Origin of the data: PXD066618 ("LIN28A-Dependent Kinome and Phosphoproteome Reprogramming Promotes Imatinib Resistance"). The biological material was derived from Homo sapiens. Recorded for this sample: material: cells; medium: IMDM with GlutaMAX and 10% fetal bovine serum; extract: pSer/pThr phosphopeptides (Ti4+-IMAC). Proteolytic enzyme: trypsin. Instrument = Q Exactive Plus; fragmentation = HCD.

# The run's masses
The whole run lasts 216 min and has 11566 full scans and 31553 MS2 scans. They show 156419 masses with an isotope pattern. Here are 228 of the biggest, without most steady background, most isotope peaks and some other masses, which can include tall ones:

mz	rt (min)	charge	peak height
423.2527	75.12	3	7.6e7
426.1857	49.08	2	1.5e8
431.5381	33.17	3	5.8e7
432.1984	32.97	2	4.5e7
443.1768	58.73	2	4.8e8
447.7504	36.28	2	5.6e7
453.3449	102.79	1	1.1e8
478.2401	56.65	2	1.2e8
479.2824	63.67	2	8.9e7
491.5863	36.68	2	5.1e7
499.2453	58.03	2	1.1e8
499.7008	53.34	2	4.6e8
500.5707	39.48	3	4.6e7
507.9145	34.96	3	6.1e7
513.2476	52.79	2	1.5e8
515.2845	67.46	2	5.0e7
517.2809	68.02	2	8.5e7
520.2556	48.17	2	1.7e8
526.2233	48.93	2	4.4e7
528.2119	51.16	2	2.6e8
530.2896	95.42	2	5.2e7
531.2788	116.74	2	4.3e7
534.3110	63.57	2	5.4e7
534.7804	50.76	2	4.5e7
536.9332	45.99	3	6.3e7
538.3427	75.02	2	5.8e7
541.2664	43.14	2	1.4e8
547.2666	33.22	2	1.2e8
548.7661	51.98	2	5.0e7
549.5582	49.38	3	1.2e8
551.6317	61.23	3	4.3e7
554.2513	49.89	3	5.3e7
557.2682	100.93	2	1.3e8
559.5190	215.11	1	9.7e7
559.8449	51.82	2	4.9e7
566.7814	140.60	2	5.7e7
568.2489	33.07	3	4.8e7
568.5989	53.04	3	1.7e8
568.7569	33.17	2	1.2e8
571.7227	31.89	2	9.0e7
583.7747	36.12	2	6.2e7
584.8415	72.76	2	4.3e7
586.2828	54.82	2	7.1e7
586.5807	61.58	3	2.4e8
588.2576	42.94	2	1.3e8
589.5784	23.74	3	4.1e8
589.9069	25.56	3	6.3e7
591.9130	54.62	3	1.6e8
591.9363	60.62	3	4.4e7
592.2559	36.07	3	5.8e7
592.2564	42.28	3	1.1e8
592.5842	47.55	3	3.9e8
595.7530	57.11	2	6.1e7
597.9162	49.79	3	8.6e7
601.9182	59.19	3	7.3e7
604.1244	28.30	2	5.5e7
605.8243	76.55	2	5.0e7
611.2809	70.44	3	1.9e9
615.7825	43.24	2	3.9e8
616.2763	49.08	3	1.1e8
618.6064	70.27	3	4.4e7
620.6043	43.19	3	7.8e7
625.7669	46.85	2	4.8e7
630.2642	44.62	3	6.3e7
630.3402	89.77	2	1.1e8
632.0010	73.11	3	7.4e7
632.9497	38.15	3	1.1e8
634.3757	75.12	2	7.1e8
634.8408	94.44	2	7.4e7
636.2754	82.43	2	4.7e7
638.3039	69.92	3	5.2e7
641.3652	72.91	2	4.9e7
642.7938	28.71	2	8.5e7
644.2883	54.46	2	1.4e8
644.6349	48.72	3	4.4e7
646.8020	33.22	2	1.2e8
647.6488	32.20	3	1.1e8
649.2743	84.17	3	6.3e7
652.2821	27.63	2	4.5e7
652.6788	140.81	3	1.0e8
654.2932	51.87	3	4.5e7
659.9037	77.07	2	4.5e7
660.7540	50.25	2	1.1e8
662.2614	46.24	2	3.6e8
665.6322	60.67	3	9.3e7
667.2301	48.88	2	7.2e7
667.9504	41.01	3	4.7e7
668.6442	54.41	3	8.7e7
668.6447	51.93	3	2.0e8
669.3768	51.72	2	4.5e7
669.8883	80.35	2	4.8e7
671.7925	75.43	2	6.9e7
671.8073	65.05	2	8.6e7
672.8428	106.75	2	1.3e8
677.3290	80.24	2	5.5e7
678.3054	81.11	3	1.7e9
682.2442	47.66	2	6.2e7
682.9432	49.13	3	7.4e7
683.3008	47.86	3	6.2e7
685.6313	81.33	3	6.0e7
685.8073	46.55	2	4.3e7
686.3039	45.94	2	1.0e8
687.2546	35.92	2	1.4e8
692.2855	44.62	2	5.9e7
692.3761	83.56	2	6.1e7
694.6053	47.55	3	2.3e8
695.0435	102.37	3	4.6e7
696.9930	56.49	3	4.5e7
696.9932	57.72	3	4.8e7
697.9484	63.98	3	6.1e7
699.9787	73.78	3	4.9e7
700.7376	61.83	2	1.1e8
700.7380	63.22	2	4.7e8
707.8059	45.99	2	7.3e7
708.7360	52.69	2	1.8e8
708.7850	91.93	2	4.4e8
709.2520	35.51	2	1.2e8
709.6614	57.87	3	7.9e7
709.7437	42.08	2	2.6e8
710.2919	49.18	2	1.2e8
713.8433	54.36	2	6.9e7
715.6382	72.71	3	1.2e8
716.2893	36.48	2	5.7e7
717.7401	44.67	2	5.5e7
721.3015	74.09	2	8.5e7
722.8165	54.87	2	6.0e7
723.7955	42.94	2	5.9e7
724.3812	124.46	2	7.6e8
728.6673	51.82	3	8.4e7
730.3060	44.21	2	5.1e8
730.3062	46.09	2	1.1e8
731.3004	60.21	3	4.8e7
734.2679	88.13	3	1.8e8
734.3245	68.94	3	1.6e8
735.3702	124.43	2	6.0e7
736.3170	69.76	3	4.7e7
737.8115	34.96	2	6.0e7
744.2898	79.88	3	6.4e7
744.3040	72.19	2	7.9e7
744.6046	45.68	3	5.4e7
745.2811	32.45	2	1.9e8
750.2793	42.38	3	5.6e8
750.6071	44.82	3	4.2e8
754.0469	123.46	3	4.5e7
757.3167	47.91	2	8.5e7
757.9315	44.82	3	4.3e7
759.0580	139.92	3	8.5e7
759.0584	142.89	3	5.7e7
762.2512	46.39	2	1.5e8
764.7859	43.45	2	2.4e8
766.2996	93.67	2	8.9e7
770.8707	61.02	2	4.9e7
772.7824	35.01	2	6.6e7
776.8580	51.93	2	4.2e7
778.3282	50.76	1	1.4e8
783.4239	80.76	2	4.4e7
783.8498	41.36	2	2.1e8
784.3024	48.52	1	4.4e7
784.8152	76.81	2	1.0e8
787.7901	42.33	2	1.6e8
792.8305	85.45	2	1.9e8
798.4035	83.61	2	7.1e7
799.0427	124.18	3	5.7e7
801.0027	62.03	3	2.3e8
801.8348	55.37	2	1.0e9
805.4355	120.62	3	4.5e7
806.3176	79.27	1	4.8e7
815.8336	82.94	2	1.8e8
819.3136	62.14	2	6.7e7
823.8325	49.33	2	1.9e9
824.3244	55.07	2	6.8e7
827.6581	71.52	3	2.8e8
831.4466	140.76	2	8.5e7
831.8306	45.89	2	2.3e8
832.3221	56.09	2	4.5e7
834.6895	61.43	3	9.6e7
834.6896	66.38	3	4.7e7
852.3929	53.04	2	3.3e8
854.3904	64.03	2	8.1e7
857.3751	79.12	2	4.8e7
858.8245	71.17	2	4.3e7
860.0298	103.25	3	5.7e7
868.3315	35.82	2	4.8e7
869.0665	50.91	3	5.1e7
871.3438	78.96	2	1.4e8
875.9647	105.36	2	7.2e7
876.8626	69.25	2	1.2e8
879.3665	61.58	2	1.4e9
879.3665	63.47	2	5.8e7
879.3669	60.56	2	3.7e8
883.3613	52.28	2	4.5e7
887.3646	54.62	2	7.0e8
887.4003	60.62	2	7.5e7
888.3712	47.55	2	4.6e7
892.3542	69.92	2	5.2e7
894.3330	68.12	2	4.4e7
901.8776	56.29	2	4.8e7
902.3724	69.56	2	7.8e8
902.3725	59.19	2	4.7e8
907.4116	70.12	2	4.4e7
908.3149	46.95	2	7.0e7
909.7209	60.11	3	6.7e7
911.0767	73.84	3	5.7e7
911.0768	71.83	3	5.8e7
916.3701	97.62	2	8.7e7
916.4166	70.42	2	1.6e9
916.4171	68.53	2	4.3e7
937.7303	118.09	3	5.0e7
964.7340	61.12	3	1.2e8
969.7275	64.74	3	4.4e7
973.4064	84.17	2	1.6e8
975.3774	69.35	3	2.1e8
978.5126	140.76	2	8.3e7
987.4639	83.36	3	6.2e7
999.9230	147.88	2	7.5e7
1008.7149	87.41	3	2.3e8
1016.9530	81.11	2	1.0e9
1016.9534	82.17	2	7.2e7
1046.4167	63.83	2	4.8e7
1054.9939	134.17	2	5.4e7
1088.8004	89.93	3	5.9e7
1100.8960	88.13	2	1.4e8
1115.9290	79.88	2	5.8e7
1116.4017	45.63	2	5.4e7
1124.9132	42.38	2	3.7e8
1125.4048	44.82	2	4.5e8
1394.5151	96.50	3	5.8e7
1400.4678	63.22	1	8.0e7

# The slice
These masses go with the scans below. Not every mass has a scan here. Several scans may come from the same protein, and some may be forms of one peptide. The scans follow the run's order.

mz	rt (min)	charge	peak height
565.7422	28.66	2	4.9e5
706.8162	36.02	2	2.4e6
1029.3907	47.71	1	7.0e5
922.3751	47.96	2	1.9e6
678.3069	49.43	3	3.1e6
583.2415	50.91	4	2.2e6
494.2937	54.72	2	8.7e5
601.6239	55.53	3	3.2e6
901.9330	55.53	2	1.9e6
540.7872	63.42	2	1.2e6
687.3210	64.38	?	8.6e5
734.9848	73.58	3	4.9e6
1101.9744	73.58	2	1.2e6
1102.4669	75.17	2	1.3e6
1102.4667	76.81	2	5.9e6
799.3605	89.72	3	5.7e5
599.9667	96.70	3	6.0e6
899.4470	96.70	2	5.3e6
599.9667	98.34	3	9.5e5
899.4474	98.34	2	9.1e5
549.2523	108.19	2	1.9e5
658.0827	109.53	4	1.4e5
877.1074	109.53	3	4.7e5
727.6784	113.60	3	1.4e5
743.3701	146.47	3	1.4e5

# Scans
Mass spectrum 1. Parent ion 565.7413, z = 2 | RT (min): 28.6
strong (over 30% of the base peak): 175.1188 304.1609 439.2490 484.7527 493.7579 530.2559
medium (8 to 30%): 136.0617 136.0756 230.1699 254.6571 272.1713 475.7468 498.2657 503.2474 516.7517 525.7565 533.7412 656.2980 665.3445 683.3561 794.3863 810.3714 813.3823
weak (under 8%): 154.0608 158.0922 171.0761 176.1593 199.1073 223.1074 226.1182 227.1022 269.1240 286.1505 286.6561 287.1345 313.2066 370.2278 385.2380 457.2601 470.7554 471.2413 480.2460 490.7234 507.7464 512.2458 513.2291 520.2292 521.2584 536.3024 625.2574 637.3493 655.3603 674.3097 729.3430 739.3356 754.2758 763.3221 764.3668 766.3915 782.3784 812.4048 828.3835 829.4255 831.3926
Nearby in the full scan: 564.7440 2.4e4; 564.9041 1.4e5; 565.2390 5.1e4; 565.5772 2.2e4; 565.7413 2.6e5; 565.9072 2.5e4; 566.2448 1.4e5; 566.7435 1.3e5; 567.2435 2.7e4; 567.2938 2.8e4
Best match: [+229.1629]-M[+15.9949]GS[+79.9663]PEER
Posterior probability: 0.99
Peak labels:
158.0922: y1-NH3
175.1188: y1
230.1699: whole tag
286.1505: y2-H2O
287.1345: y2-NH3
304.1609: y2
370.2278: b2-CH4SO
503.2474: b3-H3PO4
512.2458: y4-H2O
513.2291: y4-NH3
516.7517: p-H3PO4 2+
530.2559: y4
533.7412: p-CH4SO 2+
656.2980: y6-H3PO4
729.3430: b5-H3PO4
754.2758: y6
763.3221: b5-CH4SO

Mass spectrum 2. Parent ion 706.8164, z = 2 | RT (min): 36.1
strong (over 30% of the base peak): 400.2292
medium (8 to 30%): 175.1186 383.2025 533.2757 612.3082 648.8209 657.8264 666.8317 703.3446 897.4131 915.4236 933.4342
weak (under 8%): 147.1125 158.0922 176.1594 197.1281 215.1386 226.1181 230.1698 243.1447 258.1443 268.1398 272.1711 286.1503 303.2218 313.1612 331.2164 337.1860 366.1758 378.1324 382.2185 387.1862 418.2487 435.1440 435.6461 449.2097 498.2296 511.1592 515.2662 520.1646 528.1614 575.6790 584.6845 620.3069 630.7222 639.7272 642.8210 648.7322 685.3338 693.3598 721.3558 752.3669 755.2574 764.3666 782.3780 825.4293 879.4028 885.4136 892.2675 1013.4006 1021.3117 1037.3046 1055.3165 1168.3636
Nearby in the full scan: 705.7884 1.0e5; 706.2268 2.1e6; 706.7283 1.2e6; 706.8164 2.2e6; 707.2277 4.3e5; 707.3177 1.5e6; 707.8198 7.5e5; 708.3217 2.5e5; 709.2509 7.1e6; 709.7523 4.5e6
Best match: [+229.1629]-TSDST[+79.9663]PDPQR
Posterior probability: 0.98
Peak labels:
158.0922: y1-NH3
175.1186: y1
226.1181: int. PQ
230.1698: whole tag
286.1503: y2-NH3
303.2218: a1
331.2164: b1
382.2185: y3-H2O
383.2025: y3-NH3
400.2292: y3
418.2487: b2
449.2097: y8-H3PO4 2+
498.2296: y4-NH3
533.2757: b3
612.3082: y5
620.3069: b4
657.8264: p-H3PO4 2+
703.3446: b5-H3PO4
782.3780: y7-H3PO4
915.4236: b7-H3PO4
1013.4006: b7

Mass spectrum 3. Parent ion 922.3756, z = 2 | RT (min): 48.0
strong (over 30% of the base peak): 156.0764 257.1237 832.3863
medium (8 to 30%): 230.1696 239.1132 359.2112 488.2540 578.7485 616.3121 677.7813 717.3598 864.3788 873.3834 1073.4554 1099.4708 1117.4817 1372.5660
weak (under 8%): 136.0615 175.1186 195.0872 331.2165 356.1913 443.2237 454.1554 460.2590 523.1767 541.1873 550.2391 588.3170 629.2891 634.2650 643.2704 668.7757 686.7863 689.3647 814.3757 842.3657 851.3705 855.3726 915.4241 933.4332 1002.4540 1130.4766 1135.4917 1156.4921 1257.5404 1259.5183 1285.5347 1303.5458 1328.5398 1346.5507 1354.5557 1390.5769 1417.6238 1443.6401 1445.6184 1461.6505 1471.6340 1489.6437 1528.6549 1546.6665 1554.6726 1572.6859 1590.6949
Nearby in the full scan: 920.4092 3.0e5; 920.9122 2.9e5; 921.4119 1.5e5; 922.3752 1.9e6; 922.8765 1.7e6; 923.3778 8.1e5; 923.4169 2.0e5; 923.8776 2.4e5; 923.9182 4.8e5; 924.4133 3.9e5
Best match: [+229.1629]-EEQTDTS[+79.9663]DGESVTH
Posterior probability: 0.98
Peak labels:
156.0764: y1
230.1696: whole tag
239.1132: y2-H2O
257.1237: y2
331.2165: a1
356.1913: y3
359.2112: b1
443.2237: y4
460.2590: a2
488.2540: b2
588.3170: a3
616.3121: b3
629.2891: y6
689.3647: a4
717.3598: b4
814.3757: b5-H2O
832.3863: b5
873.3834: p-H3PO4 2+
915.4241: b6-H2O
933.4332: b6
1002.4540: b7-H3PO4
1117.4817: b8-H3PO4
1303.5458: b10-H3PO4
1390.5769: b11-H3PO4
1489.6437: b12-H3PO4
1590.6949: b13-H3PO4

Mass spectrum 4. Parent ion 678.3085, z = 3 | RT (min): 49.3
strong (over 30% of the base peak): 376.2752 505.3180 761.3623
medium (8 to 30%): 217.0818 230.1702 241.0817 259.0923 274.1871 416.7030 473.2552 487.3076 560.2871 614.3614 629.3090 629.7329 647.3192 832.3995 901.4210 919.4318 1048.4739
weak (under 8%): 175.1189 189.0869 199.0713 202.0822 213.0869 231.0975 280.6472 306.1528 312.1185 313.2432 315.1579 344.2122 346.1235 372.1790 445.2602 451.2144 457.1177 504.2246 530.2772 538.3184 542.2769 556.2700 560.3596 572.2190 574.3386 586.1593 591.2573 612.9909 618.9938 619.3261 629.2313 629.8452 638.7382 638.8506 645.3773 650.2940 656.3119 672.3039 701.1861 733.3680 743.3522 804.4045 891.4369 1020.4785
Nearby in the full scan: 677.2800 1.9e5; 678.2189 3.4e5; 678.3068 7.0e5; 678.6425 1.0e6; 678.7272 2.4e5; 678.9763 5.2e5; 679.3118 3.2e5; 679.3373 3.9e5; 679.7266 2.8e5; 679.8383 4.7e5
Best match: [+229.1629]-NESSNASEEEAC[+47.9847]EK[+229.1629]
Posterior probability: 0.90
Peak labels:
189.0869: int. ES-CO
199.0713: int. ES-H2O
202.0822: int. SN
217.0818: int. ES
230.1702: whole tag
231.0975: int. EE-CO
241.0817: int. EE-H2O
259.0923: int. EE
344.2122: b1
346.1235: int. SEE
376.2752: y1
445.2602: a2
473.2552: b2
487.3076: y2-H2O
505.3180: y2
542.2769: b3-H2O
560.2871: b3
619.3261: a4
629.3090: b4-H2O
647.3192: b4
656.3119: y3
672.3039: p-H2O 3+
733.3680: a5
743.3522: b5-H2O
761.3623: b5
804.4045: a6
832.3995: b6
891.4369: a7
901.4210: b7-H2O
919.4318: b7
1020.4785: a8
1048.4739: b8

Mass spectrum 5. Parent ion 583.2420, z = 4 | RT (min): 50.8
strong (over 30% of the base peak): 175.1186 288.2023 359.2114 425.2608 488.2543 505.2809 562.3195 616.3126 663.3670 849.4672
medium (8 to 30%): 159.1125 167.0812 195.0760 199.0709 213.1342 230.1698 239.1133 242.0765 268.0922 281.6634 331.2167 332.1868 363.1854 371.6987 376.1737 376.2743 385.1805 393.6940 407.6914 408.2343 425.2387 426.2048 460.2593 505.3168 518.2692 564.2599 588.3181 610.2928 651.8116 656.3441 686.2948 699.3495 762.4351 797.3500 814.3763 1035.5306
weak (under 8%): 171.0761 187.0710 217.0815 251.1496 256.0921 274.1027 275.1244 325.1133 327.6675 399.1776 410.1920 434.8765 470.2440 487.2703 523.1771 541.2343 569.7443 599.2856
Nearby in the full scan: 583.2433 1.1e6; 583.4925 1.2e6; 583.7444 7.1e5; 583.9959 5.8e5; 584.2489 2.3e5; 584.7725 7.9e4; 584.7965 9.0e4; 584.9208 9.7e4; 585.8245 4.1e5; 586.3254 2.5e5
Relative to scan 3, this peptide measures about 486.20 Da heavier. Shared peaks include scan 3's b1, b2 and b3.
Best match: [+229.1629]-EEQT[+79.9663]DTS[+79.9663]DGESVTHHIR
Posterior probability: 0.60
Other contenders: [+229.1629]-EEQTDT[+79.9663]S[+79.9663]DGESVTHHIR, probability 0.35
The site of the modification is ambiguous.
Peak labels (best match):
175.1186: y1
187.0710: int. GE
199.0709: int. DT-H2O
213.1342: y3 2+
217.0815: int. DT
230.1698: whole tag
239.1133: int. TH
251.1496: int. HI
256.0921: int. GES-H2O
274.1027: int. GES
275.1244: int. HH
281.6634: y4 2+
288.2023: y2
331.2167: a1
332.1868: y5 2+
359.2114: b1
376.1737: int. THH
408.2343: y3-NH3
425.2387: y7 2+
425.2608: y3
460.2593: a2
470.2440: b2-H2O
488.2543: b2
518.2692: y9 2+
562.3195: y4
588.3181: a3
599.2856: b3-NH3
610.2928: y11-H3PO4 2+
616.3126: b3
663.3670: y5
699.3495: b4-H3PO4
762.4351: y6
814.3763: b5-H3PO4
849.4672: y7
1035.5306: y9

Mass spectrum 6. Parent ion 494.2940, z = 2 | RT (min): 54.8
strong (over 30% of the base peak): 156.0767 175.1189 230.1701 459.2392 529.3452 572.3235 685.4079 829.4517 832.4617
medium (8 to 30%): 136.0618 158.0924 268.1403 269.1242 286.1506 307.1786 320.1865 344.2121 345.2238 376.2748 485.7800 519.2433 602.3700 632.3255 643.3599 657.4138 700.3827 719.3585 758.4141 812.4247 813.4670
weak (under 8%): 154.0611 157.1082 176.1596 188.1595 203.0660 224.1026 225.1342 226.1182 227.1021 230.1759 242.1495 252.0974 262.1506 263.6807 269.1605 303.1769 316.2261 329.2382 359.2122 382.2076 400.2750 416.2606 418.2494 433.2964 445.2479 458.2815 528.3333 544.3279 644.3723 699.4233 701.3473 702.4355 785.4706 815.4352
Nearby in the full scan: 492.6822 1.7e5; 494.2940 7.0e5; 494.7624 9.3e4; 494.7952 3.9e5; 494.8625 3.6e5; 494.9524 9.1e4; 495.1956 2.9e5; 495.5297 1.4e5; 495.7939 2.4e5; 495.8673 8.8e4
Best match: [+229.1629]-GLQDGLR
Posterior probability: 0.90
Peak labels:
157.1082: y1-H2O
158.0924: y1-NH3
175.1189: y1
230.1701: whole tag
345.2238: y3
400.2750: b2
485.7800: p-NH3 2+
528.3333: b3
643.3599: b4
700.3827: b5
785.4706: a6
813.4670: b6

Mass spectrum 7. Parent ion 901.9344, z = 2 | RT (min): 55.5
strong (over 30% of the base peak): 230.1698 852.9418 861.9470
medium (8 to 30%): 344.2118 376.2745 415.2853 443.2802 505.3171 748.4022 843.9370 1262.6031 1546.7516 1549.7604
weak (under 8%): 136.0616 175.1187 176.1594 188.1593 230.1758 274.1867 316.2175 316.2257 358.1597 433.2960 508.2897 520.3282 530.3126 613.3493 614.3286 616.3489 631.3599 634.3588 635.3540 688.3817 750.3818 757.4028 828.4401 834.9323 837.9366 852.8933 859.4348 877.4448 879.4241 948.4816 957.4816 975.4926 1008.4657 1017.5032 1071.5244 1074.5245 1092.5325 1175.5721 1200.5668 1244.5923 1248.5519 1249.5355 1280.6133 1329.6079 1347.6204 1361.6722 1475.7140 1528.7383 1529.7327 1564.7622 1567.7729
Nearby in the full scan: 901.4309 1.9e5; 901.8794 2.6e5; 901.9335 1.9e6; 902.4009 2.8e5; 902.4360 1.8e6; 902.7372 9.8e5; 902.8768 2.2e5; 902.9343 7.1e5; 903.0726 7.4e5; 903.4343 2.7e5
Best match: [+229.1629]-NVSTGS[+79.9663]AENEEK[+229.1629]
Posterior probability: 0.99
Peak labels:
230.1698: whole tag
316.2175: a1
344.2118: b1
376.2745: y1
415.2853: a2
443.2802: b2
505.3171: y2
530.3126: b3
613.3493: b4-H2O
614.3286: b4-NH3
616.3489: y3-H2O
631.3599: b4
634.3588: y3
688.3817: b5
748.4022: y4
757.4028: b6-H3PO4
828.4401: b7-H3PO4
852.9418: p-H3PO4 2+
859.4348: y5-H2O
877.4448: y5
948.4816: y6
957.4816: b8-H3PO4
1017.5032: y7-H3PO4
1071.5244: b9-H3PO4
1074.5245: y8-H3PO4
1175.5721: y9-H3PO4
1200.5668: b10-H3PO4
1262.6031: y10-H3PO4
1329.6079: b11-H3PO4
1361.6722: y11-H3PO4

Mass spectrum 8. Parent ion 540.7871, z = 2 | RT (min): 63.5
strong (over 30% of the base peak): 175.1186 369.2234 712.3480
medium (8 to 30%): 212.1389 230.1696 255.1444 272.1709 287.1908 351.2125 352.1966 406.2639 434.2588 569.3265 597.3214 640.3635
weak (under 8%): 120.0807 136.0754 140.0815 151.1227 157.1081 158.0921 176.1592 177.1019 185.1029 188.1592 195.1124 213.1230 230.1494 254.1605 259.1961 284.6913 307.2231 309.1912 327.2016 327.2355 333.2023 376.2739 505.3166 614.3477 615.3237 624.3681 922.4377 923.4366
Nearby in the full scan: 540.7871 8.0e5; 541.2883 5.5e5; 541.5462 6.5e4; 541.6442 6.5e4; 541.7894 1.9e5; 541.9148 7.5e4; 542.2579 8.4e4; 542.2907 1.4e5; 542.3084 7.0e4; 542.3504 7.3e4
Best match: [+229.1629]-GFYDPPR
Posterior probability: 0.99
Peak labels:
120.0807: imm F
136.0754: imm Y
157.1081: y1-H2O
158.0921: y1-NH3
175.1186: y1
195.1124: int. PP
230.1696: whole tag
254.1605: y2-H2O
255.1444: y2-NH3
259.1961: a1
272.1709: y2
287.1908: b1
351.2125: y3-H2O
352.1966: y3-NH3
369.2234: y3
406.2639: a2
434.2588: b2
569.3265: a3
597.3214: b3
712.3480: b4

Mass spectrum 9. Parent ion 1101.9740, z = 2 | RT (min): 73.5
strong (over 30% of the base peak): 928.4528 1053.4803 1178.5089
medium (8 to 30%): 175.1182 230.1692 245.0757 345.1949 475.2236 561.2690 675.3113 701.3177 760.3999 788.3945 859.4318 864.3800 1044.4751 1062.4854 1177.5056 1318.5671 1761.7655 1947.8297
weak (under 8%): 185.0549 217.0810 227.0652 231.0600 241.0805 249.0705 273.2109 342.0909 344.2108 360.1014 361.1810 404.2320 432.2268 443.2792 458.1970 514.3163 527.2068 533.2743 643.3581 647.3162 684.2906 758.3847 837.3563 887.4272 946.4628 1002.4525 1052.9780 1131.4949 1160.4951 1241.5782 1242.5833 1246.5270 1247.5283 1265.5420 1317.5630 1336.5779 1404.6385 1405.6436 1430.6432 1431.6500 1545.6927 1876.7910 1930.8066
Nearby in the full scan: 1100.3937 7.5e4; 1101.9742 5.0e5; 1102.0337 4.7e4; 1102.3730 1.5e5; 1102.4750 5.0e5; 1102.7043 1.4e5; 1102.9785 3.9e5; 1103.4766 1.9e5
Best match: [+229.1629]-DSENLAS[+79.9663]PSEYPENGER
Posterior probability: 0.90
Other contenders: [+229.1629]-DSENLASPS[+79.9663]EYPENGER, probability 0.05
The site of the modification is ambiguous.
Peak labels (best match):
175.1182: y1
217.0810: int. SE
230.1692: whole tag
345.1949: b1
361.1810: y3
404.2320: a2
432.2268: b2
458.1970: y4-NH3
475.2236: y4
527.2068: int. PENGE
533.2743: a3
561.2690: b3
647.3162: a4
675.3113: b4
684.2906: y6-NH3
701.3177: y6
760.3999: a5
788.3945: b5
859.4318: b6
864.3800: y7
928.4528: b7-H3PO4
1052.9780: p-H3PO4 2+
1177.5056: y10
1178.5089: y10 M+1
1241.5782: b10-H3PO4
1242.5833: b10-H3PO4 M+1
1246.5270: y11-H3PO4
1247.5283: y11-H3PO4 M+1
1317.5630: y12-H3PO4
1404.6385: b11-H3PO4
1430.6432: y13-H3PO4
1431.6500: y13-H3PO4 M+1

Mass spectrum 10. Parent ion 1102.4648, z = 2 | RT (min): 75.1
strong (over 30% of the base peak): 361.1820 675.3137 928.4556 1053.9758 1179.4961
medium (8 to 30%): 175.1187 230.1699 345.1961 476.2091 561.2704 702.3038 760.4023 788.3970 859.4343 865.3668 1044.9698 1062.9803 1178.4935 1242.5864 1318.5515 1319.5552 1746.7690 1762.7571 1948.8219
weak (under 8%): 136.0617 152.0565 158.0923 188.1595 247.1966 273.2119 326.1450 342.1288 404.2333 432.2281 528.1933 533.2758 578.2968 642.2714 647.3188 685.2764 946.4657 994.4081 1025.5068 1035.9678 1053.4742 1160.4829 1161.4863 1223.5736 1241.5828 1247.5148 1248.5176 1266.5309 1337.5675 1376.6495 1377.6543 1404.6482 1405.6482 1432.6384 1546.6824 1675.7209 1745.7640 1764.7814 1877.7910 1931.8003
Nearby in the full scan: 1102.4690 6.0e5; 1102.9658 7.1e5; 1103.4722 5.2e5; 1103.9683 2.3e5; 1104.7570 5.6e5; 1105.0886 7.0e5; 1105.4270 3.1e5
Against scan 9, the neutral mass is about 0.98 Da heavier. The peaks in common include scan 9's b1, b2, b3, b4, b5, b6, y1 and y3. Shifted by that mass: scan 9's y4 to 476.2091, y6 to 702.3038.
Best match: [+229.1629]-DSENLASPSEY[+79.9663]PEN[+0.9840]GER
Posterior probability: 0.75
Peak labels:
158.0923: y1-NH3
175.1187: y1
230.1699: whole tag
342.1288: int. PEN[+0.9840]
345.1961: b1
361.1820: y3
404.2333: a2
432.2281: b2
476.2091: y4
528.1933: int. PEN[+0.9840]GE
533.2758: a3
561.2704: b3
647.3188: a4
675.3137: b4
685.2764: y6-NH3
702.3038: y6
760.4023: a5
788.3970: b5
859.4343: b6
928.4556: b7-H2O
946.4657: b7
1025.5068: b8-H2O
1053.4742: p-H3PO4 2+
1241.5828: b10-H2O
1242.5864: b10-H2O M+1

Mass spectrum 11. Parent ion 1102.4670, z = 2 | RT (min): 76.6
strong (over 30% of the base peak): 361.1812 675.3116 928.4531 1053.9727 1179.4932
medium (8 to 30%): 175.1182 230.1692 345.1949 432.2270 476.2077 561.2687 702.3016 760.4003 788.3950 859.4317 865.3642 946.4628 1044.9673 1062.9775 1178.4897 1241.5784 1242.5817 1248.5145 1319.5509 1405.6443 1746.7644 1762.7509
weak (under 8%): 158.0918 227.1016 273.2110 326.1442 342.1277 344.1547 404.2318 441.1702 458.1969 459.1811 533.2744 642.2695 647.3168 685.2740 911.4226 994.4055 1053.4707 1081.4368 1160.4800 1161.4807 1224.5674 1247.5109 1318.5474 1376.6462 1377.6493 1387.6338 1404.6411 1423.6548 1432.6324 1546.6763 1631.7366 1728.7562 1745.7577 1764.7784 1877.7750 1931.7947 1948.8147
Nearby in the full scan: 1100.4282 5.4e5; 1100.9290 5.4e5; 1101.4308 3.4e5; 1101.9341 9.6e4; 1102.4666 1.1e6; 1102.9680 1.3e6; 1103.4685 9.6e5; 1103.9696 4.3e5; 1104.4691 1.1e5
Compared with scan 9, this peptide measures about 0.99 Da heavier. The peaks in common include scan 9's b1, b2, b3, b4, b5, b6, y1 and y3. Moved by the same mass: that scan's y4 to 476.2077, y6 to 702.3016.
Best match: [+229.1629]-DSENLASPSEY[+79.9663]PEN[+0.9840]GER
Posterior probability: 0.80
Peak labels:
158.0918: y1-NH3
175.1182: y1
227.1016: int. PE
230.1692: whole tag
342.1277: int. PEN[+0.9840]
344.1547: y3-NH3
345.1949: b1
361.1812: y3
404.2318: a2
432.2270: b2
458.1969: y4-H2O
459.1811: y4-NH3
476.2077: y4
533.2744: a3
561.2687: b3
647.3168: a4
675.3116: b4
685.2740: y6-NH3
702.3016: y6
760.4003: a5
788.3950: b5
859.4317: b6
928.4531: b7-H2O
946.4628: b7
1053.4707: p-H3PO4 2+
1241.5784: b10-H2O
1242.5817: b10-H2O M+1

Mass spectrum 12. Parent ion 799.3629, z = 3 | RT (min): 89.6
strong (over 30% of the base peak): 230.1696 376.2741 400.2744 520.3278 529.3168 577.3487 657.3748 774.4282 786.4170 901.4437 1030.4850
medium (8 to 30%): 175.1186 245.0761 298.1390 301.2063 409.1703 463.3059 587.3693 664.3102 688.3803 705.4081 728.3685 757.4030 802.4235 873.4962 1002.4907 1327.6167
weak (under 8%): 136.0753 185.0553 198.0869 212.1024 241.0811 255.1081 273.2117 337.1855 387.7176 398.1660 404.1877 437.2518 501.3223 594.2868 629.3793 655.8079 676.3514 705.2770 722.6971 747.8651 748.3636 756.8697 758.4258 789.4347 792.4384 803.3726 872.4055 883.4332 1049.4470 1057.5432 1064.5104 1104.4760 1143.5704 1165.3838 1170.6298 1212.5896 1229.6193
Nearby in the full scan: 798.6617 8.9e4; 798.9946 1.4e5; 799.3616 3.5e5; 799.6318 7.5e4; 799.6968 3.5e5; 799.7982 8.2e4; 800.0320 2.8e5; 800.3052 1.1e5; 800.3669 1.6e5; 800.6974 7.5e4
Best match: [+229.1629]-AVEQEDELS[+79.9663]DVS[+79.9663]QGGSK[+229.1629]
Posterior probability: 0.99
Peak labels:
230.1696: whole tag
245.0761: int. ED
273.2117: a1
301.2063: b1
376.2741: y1
387.7176: y6-H3PO4 2+
400.2744: b2
437.2518: y7-H3PO4 2+
463.3059: y2
501.3223: a3
520.3278: y3
529.3168: b3
577.3487: y4
629.3793: a4
657.3748: b4
688.3803: y5-NH3
705.4081: y5
758.4258: a5
774.4282: y6-H3PO4
786.4170: b5
872.4055: y6
873.4962: y7-H3PO4
883.4332: b6-H2O
901.4437: b6
1002.4907: a7
1030.4850: b7
1143.5704: b8
1212.5896: b9-H3PO4
1327.6167: b10-H3PO4

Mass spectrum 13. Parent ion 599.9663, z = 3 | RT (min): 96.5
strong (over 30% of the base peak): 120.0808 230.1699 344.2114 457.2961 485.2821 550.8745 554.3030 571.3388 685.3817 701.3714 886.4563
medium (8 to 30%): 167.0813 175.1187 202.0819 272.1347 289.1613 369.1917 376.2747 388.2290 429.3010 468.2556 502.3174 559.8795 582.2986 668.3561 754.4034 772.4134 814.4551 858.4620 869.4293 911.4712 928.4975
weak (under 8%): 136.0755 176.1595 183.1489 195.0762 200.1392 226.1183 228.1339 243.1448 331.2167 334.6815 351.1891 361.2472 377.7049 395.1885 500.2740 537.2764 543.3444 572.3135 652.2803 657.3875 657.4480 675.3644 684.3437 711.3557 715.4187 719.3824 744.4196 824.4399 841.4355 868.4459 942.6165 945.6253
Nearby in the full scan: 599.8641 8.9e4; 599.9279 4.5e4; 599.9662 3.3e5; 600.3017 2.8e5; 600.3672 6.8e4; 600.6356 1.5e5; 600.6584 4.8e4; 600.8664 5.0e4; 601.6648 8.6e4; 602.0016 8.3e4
Best match: [+229.1629]-NLNNSNLFS[+79.9663]PVNR
Posterior probability: 0.99
Peak labels:
120.0808: imm F
175.1187: y1
200.1392: int. LN-CO
202.0819: int. NS
228.1339: int. LN
230.1699: whole tag
243.1448: y4 2+
272.1347: y2-NH3
289.1613: y2
344.2114: b1
351.1891: y6-H3PO4 2+
388.2290: y3
429.3010: a2
457.2961: b2
468.2556: y4-NH3
485.2821: y4
543.3444: a3
571.3388: b3
652.2803: y5
657.3875: a4
668.3561: b4-NH3
685.3817: b4
701.3714: y6-H3PO4
744.4196: a5
754.4034: b5-H2O
772.4134: b5
814.4551: y7-H3PO4
858.4620: a6
868.4459: b6-H2O
869.4293: b6-NH3
886.4563: b6
928.4975: y8-H3PO4

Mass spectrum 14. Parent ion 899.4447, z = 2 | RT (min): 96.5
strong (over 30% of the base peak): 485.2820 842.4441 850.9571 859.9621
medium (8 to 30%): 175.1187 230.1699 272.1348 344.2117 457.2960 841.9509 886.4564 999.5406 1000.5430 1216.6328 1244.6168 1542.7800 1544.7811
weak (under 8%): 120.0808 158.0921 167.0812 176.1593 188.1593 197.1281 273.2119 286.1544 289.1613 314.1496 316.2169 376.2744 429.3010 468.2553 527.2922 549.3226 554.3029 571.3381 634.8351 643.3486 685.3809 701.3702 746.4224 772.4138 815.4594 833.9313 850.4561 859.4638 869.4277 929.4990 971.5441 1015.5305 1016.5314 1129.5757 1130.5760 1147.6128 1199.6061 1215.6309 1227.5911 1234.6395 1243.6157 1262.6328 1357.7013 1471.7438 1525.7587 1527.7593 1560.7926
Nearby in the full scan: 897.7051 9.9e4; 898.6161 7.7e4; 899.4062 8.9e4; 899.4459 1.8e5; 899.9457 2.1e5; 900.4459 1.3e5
The same neutral mass as scan 13, in a different charge state and at about the same time. The peaks in common include scan 13's b2, b3, b4, b5, b6, y1, y2 and y4.
Best match: [+229.1629]-NLNNSNLFS[+79.9663]PVNR
Posterior probability: 0.99
Peak labels:
120.0808: imm F
158.0921: y1-NH3
175.1187: y1
230.1699: whole tag
272.1348: y2-NH3
289.1613: y2
316.2169: a1
344.2117: b1
429.3010: a2
457.2960: b2
468.2553: y4-NH3
485.2820: y4
571.3381: b3
685.3809: b4
701.3702: y6-H3PO4
772.4138: b5
850.4561: p-H3PO4 2+
869.4277: b6-NH3
886.4564: b6
971.5441: a7
999.5406: b7
1000.5430: b7 M+1
1015.5305: y9-H3PO4
1129.5757: b8-NH3
1215.6309: b9-H3PO4
1243.6157: y11-H3PO4

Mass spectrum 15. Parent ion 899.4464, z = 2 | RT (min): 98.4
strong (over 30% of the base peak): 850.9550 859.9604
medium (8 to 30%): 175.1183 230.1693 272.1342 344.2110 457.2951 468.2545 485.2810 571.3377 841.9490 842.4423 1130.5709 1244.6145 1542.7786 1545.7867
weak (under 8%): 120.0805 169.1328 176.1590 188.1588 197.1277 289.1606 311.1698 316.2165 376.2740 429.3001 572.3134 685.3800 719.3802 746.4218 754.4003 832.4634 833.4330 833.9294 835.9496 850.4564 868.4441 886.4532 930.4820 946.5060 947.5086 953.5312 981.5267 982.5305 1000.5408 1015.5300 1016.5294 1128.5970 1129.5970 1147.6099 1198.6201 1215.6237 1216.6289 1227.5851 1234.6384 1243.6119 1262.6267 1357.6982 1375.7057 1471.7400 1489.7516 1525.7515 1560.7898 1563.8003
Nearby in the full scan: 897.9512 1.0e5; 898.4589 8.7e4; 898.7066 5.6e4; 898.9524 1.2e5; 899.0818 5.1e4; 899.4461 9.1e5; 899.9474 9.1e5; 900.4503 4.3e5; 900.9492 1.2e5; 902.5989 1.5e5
The same neutral mass as scan 13, at another charge, but 2 min later. A modification may sit on another residue here, which would move the fragments between the two sites. Shared peaks include that scan's b1, b2, b3, b4, y1, y2 and y4.
Best match: [+229.1629]-NLNNS[+79.9663]NLFSPVNR
Posterior probability: 0.99
Peak labels:
120.0805: imm F
175.1183: y1
230.1693: whole tag
272.1342: y2-NH3
289.1606: y2
311.1698: int. PVN
316.2165: a1
344.2110: b1
429.3001: a2
457.2951: b2
468.2545: y4-NH3
485.2810: y4
571.3377: b3
572.3134: y5
685.3800: b4
719.3802: y6
754.4003: b5-H3PO4
832.4634: y7
850.4564: p-H3PO4 2+
868.4441: b6-H3PO4
946.5060: y8
947.5086: y8 M+1
981.5267: b7-H3PO4
1015.5300: y9-H3PO4
1128.5970: b8-H3PO4
1215.6237: b9-H3PO4
1243.6119: y11-H3PO4

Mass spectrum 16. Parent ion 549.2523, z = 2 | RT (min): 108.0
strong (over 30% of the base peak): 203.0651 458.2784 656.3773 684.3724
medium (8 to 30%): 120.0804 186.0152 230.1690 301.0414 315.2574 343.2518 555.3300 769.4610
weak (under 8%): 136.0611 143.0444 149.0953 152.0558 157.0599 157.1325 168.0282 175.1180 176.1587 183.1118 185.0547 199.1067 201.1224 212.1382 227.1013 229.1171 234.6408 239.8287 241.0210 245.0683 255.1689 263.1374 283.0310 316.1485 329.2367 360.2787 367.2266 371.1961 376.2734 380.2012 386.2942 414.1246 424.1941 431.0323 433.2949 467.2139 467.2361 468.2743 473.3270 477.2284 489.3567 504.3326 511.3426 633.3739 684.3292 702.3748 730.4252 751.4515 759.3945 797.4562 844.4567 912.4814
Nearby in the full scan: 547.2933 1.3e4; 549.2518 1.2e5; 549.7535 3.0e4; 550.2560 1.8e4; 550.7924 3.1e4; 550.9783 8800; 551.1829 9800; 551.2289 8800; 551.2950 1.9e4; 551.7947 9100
Best match: [+229.1629]-LDPELDS[+79.9663]
Posterior probability: 0.99
Peak labels:
186.0152: y1
199.1067: int. PE-CO
201.1224: int. LD-CO
203.0651: y2-H3PO4
227.1013: int. PE
229.1171: int. LD
230.1690: whole tag
283.0310: y2-H2O
301.0414: y2
315.2574: a1
316.1485: y3-H3PO4
343.2518: b1
414.1246: y3
458.2784: b2
555.3300: b3
656.3773: a4
684.3724: b4
769.4610: a5
797.4562: b5
912.4814: b6

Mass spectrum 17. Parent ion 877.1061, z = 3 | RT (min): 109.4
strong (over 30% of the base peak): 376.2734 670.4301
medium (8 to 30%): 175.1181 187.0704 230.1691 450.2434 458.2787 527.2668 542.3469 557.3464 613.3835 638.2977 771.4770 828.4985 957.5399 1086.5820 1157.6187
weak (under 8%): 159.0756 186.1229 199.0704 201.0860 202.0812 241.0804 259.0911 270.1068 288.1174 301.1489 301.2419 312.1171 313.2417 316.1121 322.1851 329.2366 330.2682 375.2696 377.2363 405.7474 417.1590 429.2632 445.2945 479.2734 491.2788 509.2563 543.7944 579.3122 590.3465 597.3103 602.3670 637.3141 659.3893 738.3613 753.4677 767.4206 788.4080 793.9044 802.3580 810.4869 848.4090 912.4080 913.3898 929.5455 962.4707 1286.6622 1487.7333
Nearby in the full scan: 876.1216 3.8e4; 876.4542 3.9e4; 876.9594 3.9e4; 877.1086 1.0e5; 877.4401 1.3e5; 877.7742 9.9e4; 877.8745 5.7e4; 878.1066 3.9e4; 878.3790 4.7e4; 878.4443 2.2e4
Best match: [+229.1629]-VEVITGEEAESNVLQM[+15.9949]QC[+47.9847]K[+229.1629]
Posterior probability: 0.90
Peak labels:
159.0756: int. TG
187.0704: int. GE
201.0860: int. EA
202.0812: int. SN
230.1691: whole tag
241.0804: int. EE-H2O
259.0911: int. EE
270.1068: int. TGE-H2O
288.1174: int. TGE
301.1489: int. SNV
301.2419: a1
316.1121: int. GEE
329.2366: b1
376.2734: y1
417.1590: int. TGEE
458.2787: b2
509.2563: y2-H2O
527.2668: y2
557.3464: b3
637.3141: y3-H2O
638.2977: y3-NH3
670.4301: b4
738.3613: y4-CH4SO
753.4677: b5-H2O
771.4770: b5
802.3580: y4
810.4869: b6-H2O
828.4985: b6
913.3898: y5-NH3
929.5455: a7
957.5399: b7
1086.5820: b8
1157.6187: b9
1286.6622: b10
1487.7333: b12

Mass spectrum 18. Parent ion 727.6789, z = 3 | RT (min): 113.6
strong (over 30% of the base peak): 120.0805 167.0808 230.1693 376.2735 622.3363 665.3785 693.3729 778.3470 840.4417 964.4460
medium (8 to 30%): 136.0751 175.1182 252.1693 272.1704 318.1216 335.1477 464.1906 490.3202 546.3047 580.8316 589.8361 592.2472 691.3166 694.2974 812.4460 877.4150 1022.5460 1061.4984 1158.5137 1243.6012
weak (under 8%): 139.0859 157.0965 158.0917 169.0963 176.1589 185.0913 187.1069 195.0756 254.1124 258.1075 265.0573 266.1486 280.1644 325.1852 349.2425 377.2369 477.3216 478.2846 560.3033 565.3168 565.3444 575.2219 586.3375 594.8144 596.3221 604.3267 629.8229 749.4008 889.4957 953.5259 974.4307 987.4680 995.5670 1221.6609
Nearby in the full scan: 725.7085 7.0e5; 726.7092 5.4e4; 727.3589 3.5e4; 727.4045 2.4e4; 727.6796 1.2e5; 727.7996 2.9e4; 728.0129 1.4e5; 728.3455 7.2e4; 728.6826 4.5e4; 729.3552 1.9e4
Best match: [+229.1629]-FTSGAFLS[+79.9663]PSVSVQEC[+57.0215]R
Posterior probability: 0.99
Peak labels:
120.0805: imm F
157.0965: int. PS-CO
158.0917: y1-NH3
167.0808: int. PS-H2O
169.0963: int. SV-H2O
175.1182: y1
185.0913: int. PS
187.1069: int. SV
230.1693: whole tag
258.1075: int. QE
265.0573: int. S[+79.9663]P
318.1216: y2-NH3
335.1477: y2
349.2425: a1
377.2369: b1
464.1906: y3
478.2846: b2
565.3168: b3
575.2219: y4-NH3
592.2472: y4
604.3267: b4-H2O
622.3363: b4
665.3785: a5
691.3166: y5
693.3729: b5
778.3470: y6
812.4460: a6
840.4417: b6
877.4150: y7
953.5259: b7
964.4460: y8
1022.5460: b8-H3PO4
1061.4984: y9
1243.6012: y11-H3PO4

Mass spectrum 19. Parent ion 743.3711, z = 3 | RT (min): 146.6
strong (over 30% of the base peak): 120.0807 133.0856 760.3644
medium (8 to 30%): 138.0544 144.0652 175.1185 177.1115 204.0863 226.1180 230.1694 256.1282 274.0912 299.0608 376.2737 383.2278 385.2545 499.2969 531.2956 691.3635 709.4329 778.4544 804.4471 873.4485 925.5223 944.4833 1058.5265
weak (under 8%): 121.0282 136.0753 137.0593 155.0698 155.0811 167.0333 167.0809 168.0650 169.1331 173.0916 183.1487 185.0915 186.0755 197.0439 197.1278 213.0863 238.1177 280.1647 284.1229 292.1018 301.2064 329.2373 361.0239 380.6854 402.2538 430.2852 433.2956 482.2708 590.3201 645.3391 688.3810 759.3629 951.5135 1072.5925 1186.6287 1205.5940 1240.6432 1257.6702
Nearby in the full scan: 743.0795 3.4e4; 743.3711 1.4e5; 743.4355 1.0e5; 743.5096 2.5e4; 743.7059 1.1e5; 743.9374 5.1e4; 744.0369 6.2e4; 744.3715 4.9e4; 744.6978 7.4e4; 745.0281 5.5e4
Best match: [+229.1629]-ATENDIANFFS[+79.9663]PLNPIR
Posterior probability: 0.99
Peak labels:
120.0807: imm F
175.1185: y1
230.1694: whole tag
301.2064: b1
385.2545: y3
402.2538: b2
482.2708: y4-NH3
499.2969: y4
531.2956: b3
645.3391: b4
709.4329: y6
760.3644: b5
778.4544: y7-H3PO4
873.4485: b6
925.5223: y8-H3PO4
944.4833: b7
1058.5265: b8
1072.5925: y9-H3PO4
1186.6287: y10-H3PO4
1205.5940: b9
1257.6702: y11-H3PO4

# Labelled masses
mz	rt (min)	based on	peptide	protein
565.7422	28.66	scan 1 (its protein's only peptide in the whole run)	[+229.1629]-M[+15.9949]GS[+79.9663]PEER	RAB3GAP1 (rests on one peptide)
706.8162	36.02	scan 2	[+229.1629]-TSDST[+79.9663]PDPQR	NUP98
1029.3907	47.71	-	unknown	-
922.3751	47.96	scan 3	[+229.1629]-EEQTDTS[+79.9663]DGESVTH	GNL1
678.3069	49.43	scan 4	[+229.1629]-NESSNASEEEAC[+47.9847]EK[+229.1629]	RANBP3
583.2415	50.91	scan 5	[+229.1629]-EEQT[+79.9663]DTS[+79.9663]DGESVTHHIR (site uncertain)	GNL1
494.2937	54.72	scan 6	[+229.1629]-GLQDGLR	GNL1
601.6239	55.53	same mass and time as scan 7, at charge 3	[+229.1629]-NVSTGS[+79.9663]AENEEK[+229.1629]	SPAG9
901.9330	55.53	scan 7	[+229.1629]-NVSTGS[+79.9663]AENEEK[+229.1629]	SPAG9
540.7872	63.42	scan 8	[+229.1629]-GFYDPPR	HNRNPH3
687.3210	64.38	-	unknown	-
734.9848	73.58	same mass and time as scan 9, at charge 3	[+229.1629]-DSENLAS[+79.9663]PSEYPENGER (site uncertain)	NUP98
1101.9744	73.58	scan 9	[+229.1629]-DSENLAS[+79.9663]PSEYPENGER (site uncertain)	NUP98
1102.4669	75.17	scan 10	[+229.1629]-DSENLASPSEY[+79.9663]PEN[+0.9840]GER (uncertain)	NUP98, if the peptide is right
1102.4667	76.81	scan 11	[+229.1629]-DSENLASPSEY[+79.9663]PEN[+0.9840]GER (uncertain)	NUP98, if the peptide is right
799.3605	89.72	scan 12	[+229.1629]-AVEQEDELS[+79.9663]DVS[+79.9663]QGGSK[+229.1629]	SPAG9
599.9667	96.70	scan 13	[+229.1629]-NLNNSNLFS[+79.9663]PVNR	NUP98
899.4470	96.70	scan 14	[+229.1629]-NLNNSNLFS[+79.9663]PVNR	NUP98
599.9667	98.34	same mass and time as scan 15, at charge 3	[+229.1629]-NLNNS[+79.9663]NLFSPVNR	NUP98
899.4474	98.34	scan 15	[+229.1629]-NLNNS[+79.9663]NLFSPVNR	NUP98
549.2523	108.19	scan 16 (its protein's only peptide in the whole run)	[+229.1629]-LDPELDS[+79.9663]	ANAPC4 (rests on one peptide)
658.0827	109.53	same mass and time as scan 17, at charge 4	[+229.1629]-VEVITGEEAESNVLQM[+15.9949]QC[+47.9847]K[+229.1629]	RANBP3
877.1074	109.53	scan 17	[+229.1629]-VEVITGEEAESNVLQM[+15.9949]QC[+47.9847]K[+229.1629]	RANBP3
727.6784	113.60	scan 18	[+229.1629]-FTSGAFLS[+79.9663]PSVSVQEC[+57.0215]R	NUP98
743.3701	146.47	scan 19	[+229.1629]-ATENDIANFFS[+79.9663]PLNPIR	HNRNPH3

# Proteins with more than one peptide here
- Scans 2, 9, 13, 14, 15 and 18: 4 peptides of Nuclear pore complex protein Nup98-Nup96 (NUP98, P52948). These scans cover residues 604-633, 1053-1069 and 1768-1777 of its 1817 residues. Scans 10 and 11 may belong here too.
- Scans 3, 5 and 6: 3 peptides of Guanine nucleotide-binding protein-like 1 (GNL1, P36915). These scans cover residues 25-31 and 45-61 of its 607 residues.
- Scans 4 and 17: 2 peptides of Ran-binding protein 3 (RANBP3, Q9H6Z4). These scans cover residues 238-251 and 389-407 of its 567 residues.
- Scans 7 and 12: 2 peptides of C-Jun-amino-terminal kinase-interacting protein 4 (SPAG9, O60271). These scans cover residues 257-273 and 327-338 of its 1321 residues.
- Scans 8 and 19: 2 peptides of Heterogeneous nuclear ribonucleoprotein H3 (HNRNPH3, P31942). These scans cover residues 98-104 and 206-222 of its 346 residues.